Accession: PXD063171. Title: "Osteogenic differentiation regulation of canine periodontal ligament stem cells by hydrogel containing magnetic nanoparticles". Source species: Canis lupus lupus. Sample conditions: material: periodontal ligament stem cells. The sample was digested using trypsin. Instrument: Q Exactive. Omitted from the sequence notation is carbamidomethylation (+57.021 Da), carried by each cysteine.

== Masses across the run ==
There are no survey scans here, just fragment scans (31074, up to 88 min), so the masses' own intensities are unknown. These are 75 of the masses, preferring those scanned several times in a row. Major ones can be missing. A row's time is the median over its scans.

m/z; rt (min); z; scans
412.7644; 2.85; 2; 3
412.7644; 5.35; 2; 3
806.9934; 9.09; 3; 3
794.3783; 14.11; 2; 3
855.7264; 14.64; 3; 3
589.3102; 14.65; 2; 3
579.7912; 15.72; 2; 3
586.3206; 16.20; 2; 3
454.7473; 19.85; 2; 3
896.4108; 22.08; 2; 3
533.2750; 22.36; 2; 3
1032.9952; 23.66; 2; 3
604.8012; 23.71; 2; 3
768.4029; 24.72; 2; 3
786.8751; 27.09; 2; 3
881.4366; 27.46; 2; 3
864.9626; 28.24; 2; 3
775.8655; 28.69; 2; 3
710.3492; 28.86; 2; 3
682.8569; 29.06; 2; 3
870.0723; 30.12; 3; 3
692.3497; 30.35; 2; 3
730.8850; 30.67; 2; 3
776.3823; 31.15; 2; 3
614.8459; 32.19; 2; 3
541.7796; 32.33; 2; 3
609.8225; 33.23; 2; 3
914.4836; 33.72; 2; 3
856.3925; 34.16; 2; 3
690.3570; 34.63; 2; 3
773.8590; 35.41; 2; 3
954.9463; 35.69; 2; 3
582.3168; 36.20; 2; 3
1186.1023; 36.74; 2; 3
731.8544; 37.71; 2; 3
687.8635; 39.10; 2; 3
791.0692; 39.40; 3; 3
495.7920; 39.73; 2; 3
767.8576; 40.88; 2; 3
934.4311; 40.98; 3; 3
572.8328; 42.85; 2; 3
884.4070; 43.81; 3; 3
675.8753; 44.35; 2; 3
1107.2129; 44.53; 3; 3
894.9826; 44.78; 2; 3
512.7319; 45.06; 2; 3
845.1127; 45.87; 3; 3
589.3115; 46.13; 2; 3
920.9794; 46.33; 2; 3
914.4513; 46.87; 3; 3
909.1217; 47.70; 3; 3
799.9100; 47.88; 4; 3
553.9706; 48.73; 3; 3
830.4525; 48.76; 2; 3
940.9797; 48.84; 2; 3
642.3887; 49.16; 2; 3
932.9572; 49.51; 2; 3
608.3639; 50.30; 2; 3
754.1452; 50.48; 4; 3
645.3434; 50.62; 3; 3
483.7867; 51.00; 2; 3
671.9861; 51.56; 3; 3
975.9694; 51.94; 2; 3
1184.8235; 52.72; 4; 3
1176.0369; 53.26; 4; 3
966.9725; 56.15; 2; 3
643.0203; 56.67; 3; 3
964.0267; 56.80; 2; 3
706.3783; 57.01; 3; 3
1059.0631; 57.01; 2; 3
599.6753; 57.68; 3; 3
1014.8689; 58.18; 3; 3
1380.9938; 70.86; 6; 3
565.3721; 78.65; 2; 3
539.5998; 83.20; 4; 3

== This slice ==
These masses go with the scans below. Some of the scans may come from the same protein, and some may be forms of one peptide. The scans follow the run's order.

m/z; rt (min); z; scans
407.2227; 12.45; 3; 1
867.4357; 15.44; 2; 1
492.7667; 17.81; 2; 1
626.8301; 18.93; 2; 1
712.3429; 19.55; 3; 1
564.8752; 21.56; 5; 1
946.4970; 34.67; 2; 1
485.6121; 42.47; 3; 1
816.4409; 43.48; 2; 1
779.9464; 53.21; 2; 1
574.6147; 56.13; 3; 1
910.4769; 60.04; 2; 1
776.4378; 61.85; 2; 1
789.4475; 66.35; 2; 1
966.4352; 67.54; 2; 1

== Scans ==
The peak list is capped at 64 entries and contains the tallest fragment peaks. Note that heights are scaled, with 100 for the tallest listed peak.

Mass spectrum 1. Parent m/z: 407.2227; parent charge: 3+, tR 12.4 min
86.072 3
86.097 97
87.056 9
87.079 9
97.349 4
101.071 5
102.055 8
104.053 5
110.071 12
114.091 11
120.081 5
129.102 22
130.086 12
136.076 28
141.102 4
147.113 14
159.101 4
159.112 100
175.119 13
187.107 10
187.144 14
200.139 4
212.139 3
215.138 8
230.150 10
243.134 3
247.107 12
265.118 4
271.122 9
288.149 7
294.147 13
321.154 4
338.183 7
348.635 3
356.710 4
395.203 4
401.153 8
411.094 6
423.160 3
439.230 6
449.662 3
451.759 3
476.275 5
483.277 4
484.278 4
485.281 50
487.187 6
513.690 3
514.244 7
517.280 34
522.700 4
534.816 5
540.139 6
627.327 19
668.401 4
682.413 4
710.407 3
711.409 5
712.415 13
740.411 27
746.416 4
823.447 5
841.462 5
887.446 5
Best hit: SVMRPELIM[Oxidation]K
Confidence in the match: 98%
Also possible: none
Source protein: V-type proton ATPase proteolipid subunit (ATP6V0C, A0A8C0Z2A2)
Peak identities:
- immonium L/I, 86.097
- immonium E, 102.055
- immonium M, 104.053
- y1-H2O, 129.102
- y1-NH3, 130.086
- y1, 147.113
- a2, 159.112
- b2, 187.107
- y2-CH4SO, 230.150
- y2, 294.147
- y7²⁺, 451.759
- y8-CH4SO²⁺, 485.281
- internal-MRPE, 514.244
- y8²⁺, 517.280
- y6-CH4SO, 682.413
- y6, 746.416

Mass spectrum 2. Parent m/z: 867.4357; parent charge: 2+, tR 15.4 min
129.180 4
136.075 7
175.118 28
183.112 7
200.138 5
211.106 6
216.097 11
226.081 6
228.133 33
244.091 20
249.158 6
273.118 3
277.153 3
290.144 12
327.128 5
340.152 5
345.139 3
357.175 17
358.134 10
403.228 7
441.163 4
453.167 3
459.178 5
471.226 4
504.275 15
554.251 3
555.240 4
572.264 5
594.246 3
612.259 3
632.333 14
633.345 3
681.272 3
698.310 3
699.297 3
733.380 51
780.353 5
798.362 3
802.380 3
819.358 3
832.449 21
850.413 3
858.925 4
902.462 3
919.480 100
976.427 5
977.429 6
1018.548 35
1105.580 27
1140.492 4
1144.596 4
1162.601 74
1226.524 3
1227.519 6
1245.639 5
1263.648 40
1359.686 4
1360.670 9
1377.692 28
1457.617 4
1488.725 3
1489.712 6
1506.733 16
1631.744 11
Best hit: INENTGSVSVTQTLDR
Confidence in the match: 99%
Also possible: none
Source protein: Cadherin-13 (CDH13, A0A8C0SZW7)
Peak identities:
- y1, 175.118
- a2, 200.138
- b2-NH3, 211.106
- internal-NT, 216.097
- internal-NE-H2O, 226.081
- b2, 228.133
- internal-NE, 244.091
- y2-NH3, 273.118
- y2, 290.144
- internal-ENT-H2O, 327.128
- b3-NH3, 340.152
- internal-ENT, 345.139
- b3, 357.175
- internal-NEN, 358.134
- y3, 403.228
- internal-NENT, 459.178
- y4, 504.275
- b5-H2O, 554.251
- b5-NH3, 555.240
- b5, 572.264
- b6-NH3, 612.259
- y5, 632.333
- b7-H2O, 698.310
- b7-NH3, 699.297
- y6, 733.380
- b8-NH3, 798.362
- y15-NH3²⁺, 802.380
- y7, 832.449
- prec-NH3²⁺, 858.925
- y8, 919.480
- y9, 1018.548
- y10, 1105.580
- y11-H2O, 1144.596
- y11, 1162.601
- y12-H2O, 1245.639
- y12, 1263.648
- y13-H2O, 1359.686
- y13-NH3, 1360.670
- y13, 1377.692
- y14-H2O, 1488.725
- y14-NH3, 1489.712
- y14, 1506.733

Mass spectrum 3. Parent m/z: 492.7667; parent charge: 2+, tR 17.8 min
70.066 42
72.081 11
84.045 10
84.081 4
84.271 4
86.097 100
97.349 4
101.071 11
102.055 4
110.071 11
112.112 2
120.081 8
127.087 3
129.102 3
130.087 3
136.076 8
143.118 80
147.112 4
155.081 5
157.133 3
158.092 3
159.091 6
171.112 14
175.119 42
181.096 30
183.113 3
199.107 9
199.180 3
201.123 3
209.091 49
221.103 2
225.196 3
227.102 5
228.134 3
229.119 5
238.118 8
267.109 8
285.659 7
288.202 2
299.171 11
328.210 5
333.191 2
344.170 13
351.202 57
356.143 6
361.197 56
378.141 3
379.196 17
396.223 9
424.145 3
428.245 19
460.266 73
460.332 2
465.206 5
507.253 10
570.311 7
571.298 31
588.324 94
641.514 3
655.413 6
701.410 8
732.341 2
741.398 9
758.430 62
Best hit: EPGLQVWR
Confidence in the match: 99%
Also possible: none
Source protein: Gelsolin (GSN, A0A8I3P0N3)
Peak identities:
- immonium P, 70.066
- immonium V, 72.081
- immonium E-H2O, 84.045
- immonium L/I, 86.097
- immonium Q, 101.071
- a1, 102.055
- internal-PG-CO, 127.087
- internal-GL-CO, 143.118
- internal-PG, 155.081
- y1-NH3, 158.092
- immonium W, 159.091
- internal-GL, 171.112
- y1, 175.119
- a2, 199.107
- b2-H2O, 209.091
- b2, 227.102
- internal-QV, 228.134
- internal-GLQ, 299.171
- y2-NH3, 344.170
- y2, 361.197
- b4-H2O, 379.196
- internal-PGLQ, 396.223
- y7²⁺, 428.245
- y3, 460.266
- b5-H2O, 507.253
- y4-H2O, 570.311
- y4-NH3, 571.298
- y4, 588.324
- y5, 701.410
- y6-NH3, 741.398
- y6, 758.430

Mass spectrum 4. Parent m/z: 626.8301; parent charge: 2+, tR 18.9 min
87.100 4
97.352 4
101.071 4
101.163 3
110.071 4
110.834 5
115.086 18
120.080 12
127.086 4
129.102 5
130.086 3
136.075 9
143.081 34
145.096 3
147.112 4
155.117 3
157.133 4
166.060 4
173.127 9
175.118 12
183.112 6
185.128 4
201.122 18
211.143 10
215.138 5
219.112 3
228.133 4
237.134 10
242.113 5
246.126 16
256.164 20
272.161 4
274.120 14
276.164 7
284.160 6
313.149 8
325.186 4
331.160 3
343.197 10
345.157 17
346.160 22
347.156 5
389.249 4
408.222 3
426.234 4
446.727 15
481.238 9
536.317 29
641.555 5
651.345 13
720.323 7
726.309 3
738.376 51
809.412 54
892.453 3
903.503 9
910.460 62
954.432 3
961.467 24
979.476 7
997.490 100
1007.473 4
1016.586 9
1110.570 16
Best hit: AALSTASDFITR
Confidence in the match: 99%
Also possible: none
Source protein: Gelsolin (GSN, A0A8I3P0N3)
Peak identities:
- a2, 115.086
- immonium F, 120.080
- b2, 143.081
- internal-AL-CO, 157.133
- internal-LS-CO, 173.127
- y1, 175.118
- internal-LS-H2O, 183.112
- internal-AL, 185.128
- internal-LS, 201.122
- internal-IT, 215.138
- b3, 256.164
- internal-ALS, 272.161
- y2, 276.164
- b4-H2O, 325.186
- b4, 343.197
- internal-STAS, 347.156
- y3, 389.249
- b5-H2O, 426.234
- y8-H2O²⁺, 446.727
- y4, 536.317
- y5, 651.345
- y6, 738.376
- y7, 809.412
- y8-H2O, 892.453
- y8, 910.460
- y9-H2O, 979.476
- y9, 997.490
- y10, 1110.570

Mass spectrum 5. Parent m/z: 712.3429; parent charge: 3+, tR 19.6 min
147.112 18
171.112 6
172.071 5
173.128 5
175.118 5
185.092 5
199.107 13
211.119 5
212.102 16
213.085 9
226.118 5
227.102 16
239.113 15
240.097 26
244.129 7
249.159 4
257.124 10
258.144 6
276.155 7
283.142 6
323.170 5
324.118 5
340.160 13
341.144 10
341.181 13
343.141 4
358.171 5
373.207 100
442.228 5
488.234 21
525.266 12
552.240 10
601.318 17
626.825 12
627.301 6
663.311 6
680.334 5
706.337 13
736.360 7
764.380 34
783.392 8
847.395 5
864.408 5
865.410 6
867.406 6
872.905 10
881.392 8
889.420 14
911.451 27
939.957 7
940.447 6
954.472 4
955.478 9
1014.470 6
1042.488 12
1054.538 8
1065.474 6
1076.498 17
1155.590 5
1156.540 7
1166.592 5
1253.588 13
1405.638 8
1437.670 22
Best hit: QQTPDKPSPNMFYIDPEK
Confidence in the match: 99%
Also possible: none
Source protein: Cadherin-13 (CDH13, A0A8C0SZW7)
Peak identities:
- y1, 147.112
- internal-TP-CO, 171.112
- internal-PS, 185.092
- internal-TP, 199.107
- internal-PN, 212.102
- internal-PD, 213.085
- internal-PE, 227.102
- b2-H2O, 239.113
- b2-NH3, 240.097
- internal-DK, 244.129
- b2, 257.124
- y2-H2O, 258.144
- y2, 276.155
- b3-H2O, 340.160
- b3-NH3, 341.144
- internal-PDK, 341.181
- internal-PNM, 343.141
- b3, 358.171
- y3, 373.207
- internal-TPDK, 442.228
- y4, 488.234
- internal-PDKPS, 525.266
- b5-H2O, 552.240
- y5, 601.318
- y10²⁺, 627.301
- b6-H2O, 680.334
- prec-H2O³⁺, 706.337
- y6, 764.380
- y13²⁺, 783.392
- b8-NH3, 865.410
- b15-H2O²⁺, 872.905
- y15²⁺, 889.420
- y7, 911.451
- y16²⁺, 939.957
- y8, 1042.488
- b10-NH3, 1076.498
- y9, 1156.540
- y10, 1253.588
- y12, 1437.670

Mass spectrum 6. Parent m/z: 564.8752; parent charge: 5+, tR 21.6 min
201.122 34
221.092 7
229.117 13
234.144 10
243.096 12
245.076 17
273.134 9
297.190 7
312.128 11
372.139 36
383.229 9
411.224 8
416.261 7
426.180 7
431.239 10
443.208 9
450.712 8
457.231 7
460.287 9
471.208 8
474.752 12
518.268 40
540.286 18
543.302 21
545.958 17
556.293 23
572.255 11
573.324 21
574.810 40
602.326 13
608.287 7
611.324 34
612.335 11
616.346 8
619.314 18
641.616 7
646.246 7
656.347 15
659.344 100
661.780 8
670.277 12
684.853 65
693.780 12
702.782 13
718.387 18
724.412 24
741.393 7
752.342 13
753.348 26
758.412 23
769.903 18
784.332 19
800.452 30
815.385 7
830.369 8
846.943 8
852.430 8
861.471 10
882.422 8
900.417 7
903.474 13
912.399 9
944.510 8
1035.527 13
Best hit: NWRDPDQTDGPGLGYLSSHIAHVER
Confidence in the match: 99%
Also possible: none
Source protein: Gelsolin (GSN, A0A8I3P0N3)
Peak identities:
- b3²⁺, 229.117
- a2, 273.134
- internal-SSH, 312.128
- y7²⁺, 431.239
- b3, 457.231
- y8²⁺, 474.752
- y9²⁺, 518.268
- y4, 540.286
- y15³⁺, 545.958
- b4, 572.255
- y10²⁺, 574.810
- y5, 611.324
- y11²⁺, 656.347
- b12-NH3²⁺, 661.780
- b12²⁺, 670.277
- y12²⁺, 684.853
- y6, 724.412
- y13²⁺, 741.393
- y14²⁺, 769.903
- b6, 784.332
- y16²⁺, 846.943
- y7, 861.471
- b7, 912.399
- y9, 1035.527

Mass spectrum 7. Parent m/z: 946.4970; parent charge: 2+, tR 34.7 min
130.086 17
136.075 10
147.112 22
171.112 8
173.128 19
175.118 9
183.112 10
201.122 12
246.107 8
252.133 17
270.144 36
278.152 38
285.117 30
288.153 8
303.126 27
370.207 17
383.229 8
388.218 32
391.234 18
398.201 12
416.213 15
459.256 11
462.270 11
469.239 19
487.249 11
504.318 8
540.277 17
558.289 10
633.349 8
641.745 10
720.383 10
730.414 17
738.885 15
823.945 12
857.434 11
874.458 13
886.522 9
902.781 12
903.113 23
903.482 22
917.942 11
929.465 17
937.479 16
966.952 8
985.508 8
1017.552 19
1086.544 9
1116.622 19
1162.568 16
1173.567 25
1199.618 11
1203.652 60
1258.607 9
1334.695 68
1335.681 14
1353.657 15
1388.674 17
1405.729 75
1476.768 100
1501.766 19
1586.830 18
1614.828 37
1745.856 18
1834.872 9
Best hit: SGTGIAAMSVMRPELIMK
Confidence in the match: 99%
Also possible: none
Source protein: V-type proton ATPase proteolipid subunit (ATP6V0C, A0A8C0Z2A2)
Peak identities:
- y1-NH3, 130.086
- y1, 147.112
- internal-GI, 171.112
- b3, 246.107
- y2, 278.152
- b4-H2O, 285.117
- b4, 303.126
- a5, 388.218
- y3, 391.234
- b5-H2O, 398.201
- b5, 416.213
- a6, 459.256
- b6-H2O, 469.239
- b6, 487.249
- y4, 504.318
- b7-H2O, 540.277
- b7, 558.289
- y6, 730.414
- y13²⁺, 738.885
- y15²⁺, 823.945
- y16²⁺, 874.458
- y7, 886.522
- prec-H2O²⁺, 937.479
- y8, 1017.552
- y9, 1116.622
- b12, 1162.568
- y10, 1203.652
- y11, 1334.695
- b14, 1388.674
- y12, 1405.729
- y13, 1476.768
- a16, 1586.830
- b16, 1614.828
- b17, 1745.856

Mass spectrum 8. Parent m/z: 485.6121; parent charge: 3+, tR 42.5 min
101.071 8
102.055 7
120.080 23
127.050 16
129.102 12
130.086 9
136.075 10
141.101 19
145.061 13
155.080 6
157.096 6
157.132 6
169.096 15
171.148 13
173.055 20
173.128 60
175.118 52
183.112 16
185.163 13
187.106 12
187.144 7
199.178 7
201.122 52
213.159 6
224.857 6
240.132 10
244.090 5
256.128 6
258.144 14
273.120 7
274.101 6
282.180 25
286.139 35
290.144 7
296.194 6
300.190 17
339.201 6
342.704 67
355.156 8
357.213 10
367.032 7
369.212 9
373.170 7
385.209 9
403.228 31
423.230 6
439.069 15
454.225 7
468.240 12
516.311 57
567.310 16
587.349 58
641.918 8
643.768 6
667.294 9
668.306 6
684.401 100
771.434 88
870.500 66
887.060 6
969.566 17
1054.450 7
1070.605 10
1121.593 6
Best hit: GDIVTVVSPALLDR
Confidence in the match: 99%
Also possible: none
Source protein: Cadherin-13 (CDH13, A0A8C0SZW7)
Peak identities:
- internal-PA-CO, 141.101
- a2, 145.061
- internal-PA, 169.096
- b2, 173.055
- internal-VT-CO, 173.128
- y1, 175.118
- internal-VT-H2O, 183.112
- internal-IV-CO, 185.163
- internal-VS, 187.106
- internal-VT, 201.122
- internal-IV, 213.159
- internal-SPA, 256.128
- a3, 258.144
- y2-NH3, 273.120
- internal-PAL, 282.180
- b3, 286.139
- y2, 290.144
- internal-VTV, 300.190
- y6²⁺, 342.704
- a4, 357.213
- internal-SPAL, 369.212
- b4, 385.209
- y3, 403.228
- b5-H2O, 468.240
- y4, 516.311
- b6-H2O, 567.310
- y5, 587.349
- y8, 870.500
- y9, 969.566
- y10, 1070.605

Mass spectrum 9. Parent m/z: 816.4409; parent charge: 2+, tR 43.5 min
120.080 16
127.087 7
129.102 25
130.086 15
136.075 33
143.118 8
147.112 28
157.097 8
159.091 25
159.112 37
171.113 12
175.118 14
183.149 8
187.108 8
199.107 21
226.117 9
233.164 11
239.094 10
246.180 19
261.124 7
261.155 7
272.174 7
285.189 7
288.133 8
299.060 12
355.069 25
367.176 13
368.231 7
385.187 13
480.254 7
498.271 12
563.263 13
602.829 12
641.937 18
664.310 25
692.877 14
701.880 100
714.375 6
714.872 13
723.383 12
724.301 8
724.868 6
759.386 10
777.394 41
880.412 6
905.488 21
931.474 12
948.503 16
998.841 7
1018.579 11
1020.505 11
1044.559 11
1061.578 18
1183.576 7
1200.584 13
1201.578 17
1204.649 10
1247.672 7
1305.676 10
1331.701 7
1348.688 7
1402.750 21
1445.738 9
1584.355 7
Best hit: [Carbamyl]-SVPTWLKLTSDDVK
Confidence in the match: 60%
Also possible: SVPTWLK[Carbamyl]LTSDDVK, probability 25%
Too few site-determining ions to place the modification firmly.
Source protein: Small ribosomal subunit protein uS15 (RPS13, A0A8C0TDT4)
Peak identities under the best match:
- y1-H2O, 129.102
- y1-NH3, 130.086
- y1, 147.112
- immonium W, 159.091
- y2, 246.180
- internal-PTW-H2O, 367.176
- internal-PTW, 385.187
- internal-PTWL, 498.271
- y5, 563.263
- y10²⁺, 602.829
- y6, 664.310
- y12-H2O²⁺, 692.877
- y12²⁺, 701.880
- y7-H2O, 759.386
- y7, 777.394
- y8, 905.488
- y9, 1018.579
- y10, 1204.649
- y12, 1402.750

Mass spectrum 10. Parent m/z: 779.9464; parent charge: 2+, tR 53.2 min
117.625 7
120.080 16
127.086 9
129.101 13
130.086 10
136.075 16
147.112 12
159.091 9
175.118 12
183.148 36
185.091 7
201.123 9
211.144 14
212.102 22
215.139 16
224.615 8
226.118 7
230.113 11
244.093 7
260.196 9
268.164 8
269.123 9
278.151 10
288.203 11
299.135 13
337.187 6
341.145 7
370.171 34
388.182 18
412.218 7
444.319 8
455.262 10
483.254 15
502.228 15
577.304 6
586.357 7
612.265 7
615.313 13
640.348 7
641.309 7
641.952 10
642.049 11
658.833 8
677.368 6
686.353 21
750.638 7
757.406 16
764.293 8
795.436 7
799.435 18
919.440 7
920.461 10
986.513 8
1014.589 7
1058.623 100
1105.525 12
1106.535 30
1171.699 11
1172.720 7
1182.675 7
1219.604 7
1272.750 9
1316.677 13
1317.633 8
Best hit: ASQTLPFQEIALLK
Confidence in the match: 90%
Also possible: none
Source protein: ATP-dependent RNA helicase DHX29 (DHX29, A0A8C0PNU9)
Peak identities:
- immonium F, 120.080
- y1-H2O, 129.101
- y1-NH3, 130.086
- y1, 147.112
- y2, 260.196
- b3-H2O, 269.123
- b4-H2O, 370.171
- b4, 388.182
- y4, 444.319
- b5-H2O, 483.254
- internal-PFQE, 502.228
- y10²⁺, 586.357
- internal-PFQEI, 615.313
- internal-PFQEIA, 686.353
- y9, 1058.623
- y10, 1171.699
- y11, 1272.750

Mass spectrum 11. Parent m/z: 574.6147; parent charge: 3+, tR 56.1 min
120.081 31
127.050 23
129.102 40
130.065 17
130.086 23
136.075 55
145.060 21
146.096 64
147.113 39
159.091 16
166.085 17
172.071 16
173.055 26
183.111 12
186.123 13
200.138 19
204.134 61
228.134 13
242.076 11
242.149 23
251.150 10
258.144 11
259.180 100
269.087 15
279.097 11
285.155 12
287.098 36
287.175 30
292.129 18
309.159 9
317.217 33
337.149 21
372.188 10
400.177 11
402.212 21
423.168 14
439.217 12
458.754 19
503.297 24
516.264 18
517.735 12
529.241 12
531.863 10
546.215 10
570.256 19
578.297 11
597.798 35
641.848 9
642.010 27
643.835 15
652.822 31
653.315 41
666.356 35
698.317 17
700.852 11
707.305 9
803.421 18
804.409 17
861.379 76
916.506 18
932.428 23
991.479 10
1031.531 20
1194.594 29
Best hit: N[Deamidated]GNLQYDLHYWLGK
Confidence in the match: 85%
Also possible: NGN[Deamidated]LQYDLHYWLGK, probability 15%
Too few site-determining ions to place the modification firmly.
Source protein: Gelsolin (GSN, A0A8I3P0N3)
Peak identities under the best match:
- y1-H2O, 129.102
- y1-NH3, 130.086
- immonium Y, 136.075
- a2, 145.060
- y1, 147.113
- immonium W, 159.091
- internal-GN, 172.071
- b2, 173.055
- y2-H2O, 186.123
- internal-NL-CO, 200.138
- y2, 204.134
- internal-NL, 228.134
- internal-LQ, 242.149
- internal-LH, 251.150
- b3-H2O, 269.087
- internal-YD, 279.097
- internal-GNL, 285.155
- b3, 287.098
- internal-QY, 292.129
- y3, 317.217
- a4, 372.188
- b4, 400.177
- y6²⁺, 402.212
- y7²⁺, 458.754
- y4, 503.297
- y8²⁺, 516.264
- internal-YDLH, 529.241
- y9²⁺, 597.798
- y10-H2O²⁺, 652.822
- y10-NH3²⁺, 653.315
- y5, 666.356
- y6, 803.421
- y7, 916.506
- y8, 1031.531
- y9, 1194.594

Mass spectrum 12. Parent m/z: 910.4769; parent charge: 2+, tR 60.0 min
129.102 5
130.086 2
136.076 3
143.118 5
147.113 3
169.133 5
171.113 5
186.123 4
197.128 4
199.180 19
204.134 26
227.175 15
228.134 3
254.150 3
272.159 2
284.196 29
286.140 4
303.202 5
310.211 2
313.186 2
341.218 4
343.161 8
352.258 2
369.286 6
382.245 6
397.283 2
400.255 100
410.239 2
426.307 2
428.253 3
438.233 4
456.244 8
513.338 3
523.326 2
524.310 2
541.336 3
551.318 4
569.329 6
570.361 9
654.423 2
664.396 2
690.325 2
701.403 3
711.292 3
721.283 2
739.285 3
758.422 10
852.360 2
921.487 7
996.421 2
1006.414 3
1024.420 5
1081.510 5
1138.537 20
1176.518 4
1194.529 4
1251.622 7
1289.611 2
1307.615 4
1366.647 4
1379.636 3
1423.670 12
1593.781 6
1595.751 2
Best hit: ILGLGDLGCYGMGIPVGK
Confidence in the match: 99%
Also possible: none
Source protein: Malic enzyme (ME3, A0A8C0NA55)
Peak identities:
- y1-H2O, 129.102
- y1-NH3, 130.086
- immonium Y, 136.076
- internal-LG-CO, 143.118
- y1, 147.113
- internal-PV-CO, 169.133
- internal-LG, 171.113
- y2-H2O, 186.123
- internal-PV, 197.128
- a2, 199.180
- y2, 204.134
- b2, 227.175
- internal-GLG, 228.134
- internal-PVG, 254.150
- b3, 284.196
- internal-LGD, 286.140
- y3, 303.202
- internal-IPV, 310.211
- internal-LGLG, 341.218
- internal-GLGD, 343.161
- a4, 369.286
- y4-H2O, 382.245
- b4, 397.283
- y4, 400.255
- y5, 513.338
- a6, 541.336
- b6-H2O, 551.318
- b6, 569.329
- y6, 570.361
- b7-H2O, 664.396
- y7, 701.403
- y8, 758.422
- y9, 921.487
- y10, 1081.510
- y11, 1138.537
- y12, 1251.622
- b13-H2O, 1289.611
- b13, 1307.615
- y13, 1366.647
- y14, 1423.670
- y16, 1593.781

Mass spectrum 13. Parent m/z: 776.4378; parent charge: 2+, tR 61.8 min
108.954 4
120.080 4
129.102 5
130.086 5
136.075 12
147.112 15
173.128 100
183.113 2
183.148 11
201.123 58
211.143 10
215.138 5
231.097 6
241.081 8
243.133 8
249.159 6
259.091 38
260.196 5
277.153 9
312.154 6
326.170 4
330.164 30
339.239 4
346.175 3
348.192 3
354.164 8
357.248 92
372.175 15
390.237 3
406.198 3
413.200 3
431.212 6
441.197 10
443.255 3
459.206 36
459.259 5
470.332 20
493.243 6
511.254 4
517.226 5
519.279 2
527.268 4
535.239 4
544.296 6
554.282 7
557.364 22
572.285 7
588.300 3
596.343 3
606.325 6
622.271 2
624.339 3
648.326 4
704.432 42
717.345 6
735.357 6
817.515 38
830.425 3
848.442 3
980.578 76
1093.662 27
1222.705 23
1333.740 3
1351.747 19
Best hit: SLEEIYLFSLPIK
Confidence in the match: 99%
Also possible: none
Source protein: Small ribosomal subunit protein uS5 (RPS2, A0A8C0RPG9)
Peak identities:
- immonium F, 120.080
- y1-H2O, 129.102
- y1-NH3, 130.086
- immonium Y, 136.075
- y1, 147.112
- a2, 173.128
- b2-H2O, 183.113
- internal-LP-CO, 183.148
- b2, 201.123
- internal-LP, 211.143
- internal-LE-CO, 215.138
- internal-EE-CO, 231.097
- internal-EE-H2O, 241.081
- internal-LE, 243.133
- internal-IY-CO, 249.159
- internal-EE, 259.091
- y2, 260.196
- internal-IY, 277.153
- b3-H2O, 312.154
- b3, 330.164
- y3-H2O, 339.239
- internal-LFS, 348.192
- internal-LEE-H2O, 354.164
- y3, 357.248
- internal-LEE, 372.175
- internal-IYL, 390.237
- internal-EIY, 406.198
- a4, 431.212
- b4-H2O, 441.197
- b4, 459.206
- y4, 470.332
- internal-YLFS, 511.254
- internal-EIYL, 519.279
- internal-EEIY, 535.239
- a5, 544.296
- b5-H2O, 554.282
- y5, 557.364
- b5, 572.285
- y6, 704.432
- b6-H2O, 717.345
- b6, 735.357
- y7, 817.515
- b7-H2O, 830.425
- b7, 848.442
- y8, 980.578
- y9, 1093.662
- y10, 1222.705
- y11-H2O, 1333.740
- y11, 1351.747

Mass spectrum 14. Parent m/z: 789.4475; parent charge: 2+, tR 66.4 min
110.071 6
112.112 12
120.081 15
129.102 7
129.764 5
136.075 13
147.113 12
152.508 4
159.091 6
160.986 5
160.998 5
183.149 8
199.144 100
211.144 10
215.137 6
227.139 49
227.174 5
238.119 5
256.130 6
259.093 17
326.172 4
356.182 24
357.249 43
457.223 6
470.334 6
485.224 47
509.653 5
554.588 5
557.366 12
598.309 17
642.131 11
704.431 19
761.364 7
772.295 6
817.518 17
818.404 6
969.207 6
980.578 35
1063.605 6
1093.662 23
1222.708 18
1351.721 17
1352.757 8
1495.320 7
Relative to scan 13, the neutral mass is about 26.02 Da heavier. Shared peaks include that scan's y3, y4, y5, y6, y7, y8, y9 and y10. Shifted by that mass: scan 13's b2 to 227.139, b3 to 356.182, b4 to 485.224, b5 to 598.309, b6 to 761.364.
Best hit: [Delta:H(2)C(2)]-SLEEIYLFSLPIK
Confidence in the match: 90%
Also possible: none
Source protein: Small ribosomal subunit protein uS5 (RPS2, A0A8C0RPG9)
Peak identities:
- immonium F, 120.081
- y1-H2O, 129.102
- immonium Y, 136.075
- y1, 147.113
- internal-LP-CO, 183.149
- a2, 199.144
- internal-LP, 211.144
- b2, 227.139
- internal-EE, 259.093
- b3, 356.182
- y3, 357.249
- y4, 470.334
- b4, 485.224
- y5, 557.366
- b5, 598.309
- y6, 704.431
- b6, 761.364
- y7, 817.518
- y8, 980.578
- y9, 1093.662
- y10, 1222.708

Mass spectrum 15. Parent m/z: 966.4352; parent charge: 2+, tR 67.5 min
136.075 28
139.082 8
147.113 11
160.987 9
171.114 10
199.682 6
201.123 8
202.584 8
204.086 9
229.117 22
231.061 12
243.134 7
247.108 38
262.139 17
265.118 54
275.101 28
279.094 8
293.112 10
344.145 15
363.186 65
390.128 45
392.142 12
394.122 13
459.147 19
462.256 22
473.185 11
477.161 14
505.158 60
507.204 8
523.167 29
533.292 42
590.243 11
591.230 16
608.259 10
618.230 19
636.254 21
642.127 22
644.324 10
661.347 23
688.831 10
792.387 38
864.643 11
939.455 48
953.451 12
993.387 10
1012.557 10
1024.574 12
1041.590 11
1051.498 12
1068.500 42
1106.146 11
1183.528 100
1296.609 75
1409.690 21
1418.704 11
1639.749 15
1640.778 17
Best hit: EYDDLLDEFMQAVTDK
Confidence in the match: 99%
Also possible: none
Source protein: Malic enzyme (ME3, A0A8C0NA55)
Peak identities:
- immonium Y, 136.075
- y1, 147.113
- internal-AV, 171.114
- internal-VT, 201.123
- internal-DL, 229.117
- internal-DD, 231.061
- y2, 262.139
- a2, 265.118
- b2-H2O, 275.101
- internal-YD, 279.094
- b2, 293.112
- internal-DDL, 344.145
- y3, 363.186
- b3-H2O, 390.128
- internal-DEF, 392.142
- internal-YDD, 394.122
- y4, 462.256
- b4-H2O, 505.158
- internal-YDDL, 507.204
- b4, 523.167
- y5, 533.292
- a5, 608.259
- b5-H2O, 618.230
- b5, 636.254
- y6-NH3, 644.324
- y6, 661.347
- y7, 792.387
- y8, 939.455
- b8, 993.387
- y9, 1068.500
- y10, 1183.528
- y11, 1296.609
- y12, 1409.690
- y14, 1639.749

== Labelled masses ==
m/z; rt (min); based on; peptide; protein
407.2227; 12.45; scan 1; SVMRPELIM[Oxidation]K; ATP6V0C
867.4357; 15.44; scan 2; INENTGSVSVTQTLDR; CDH13
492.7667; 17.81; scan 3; EPGLQVWR; GSN
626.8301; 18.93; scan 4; AALSTASDFITR; GSN
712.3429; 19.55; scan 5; QQTPDKPSPNMFYIDPEK; CDH13
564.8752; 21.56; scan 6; NWRDPDQTDGPGLGYLSSHIAHVER; GSN
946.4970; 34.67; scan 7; SGTGIAAMSVMRPELIMK; ATP6V0C
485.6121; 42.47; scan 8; GDIVTVVSPALLDR; CDH13
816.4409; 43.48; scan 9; [Carbamyl]-SVPTWLKLTSDDVK (site uncertain); RPS13
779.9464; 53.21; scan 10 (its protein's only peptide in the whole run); ASQTLPFQEIALLK; DHX29 (rests on one peptide)
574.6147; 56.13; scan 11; N[Deamidated]GNLQYDLHYWLGK (site uncertain); GSN
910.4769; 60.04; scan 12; ILGLGDLGCYGMGIPVGK; ME3
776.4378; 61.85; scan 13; SLEEIYLFSLPIK; RPS2
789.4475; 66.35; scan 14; [Delta:H(2)C(2)]-SLEEIYLFSLPIK; RPS2
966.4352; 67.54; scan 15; EYDDLLDEFMQAVTDK; ME3

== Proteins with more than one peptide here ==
- Scans 1 and 7: 2 peptides of V-type proton ATPase proteolipid subunit (ATP6V0C, A0A8C0Z2A2). These scans cover residues 37-54 of its 155 residues.
- Scans 2, 5 and 8: 3 peptides of Cadherin-13 (CDH13, A0A8C0SZW7). These scans cover residues 190-205 and 288-319 of its 713 residues.
- Scans 3, 4, 6 and 11: 4 peptides of Gelsolin (GSN, A0A8I3P0N3). These scans cover residues 154-161, 194-207, 446-457 and 484-508 of its 871 residues.
- Scans 12 and 15: 2 peptides of Malic enzyme (ME3, A0A8C0NA55). These scans cover residues 191-208 and 255-270 of its 604 residues.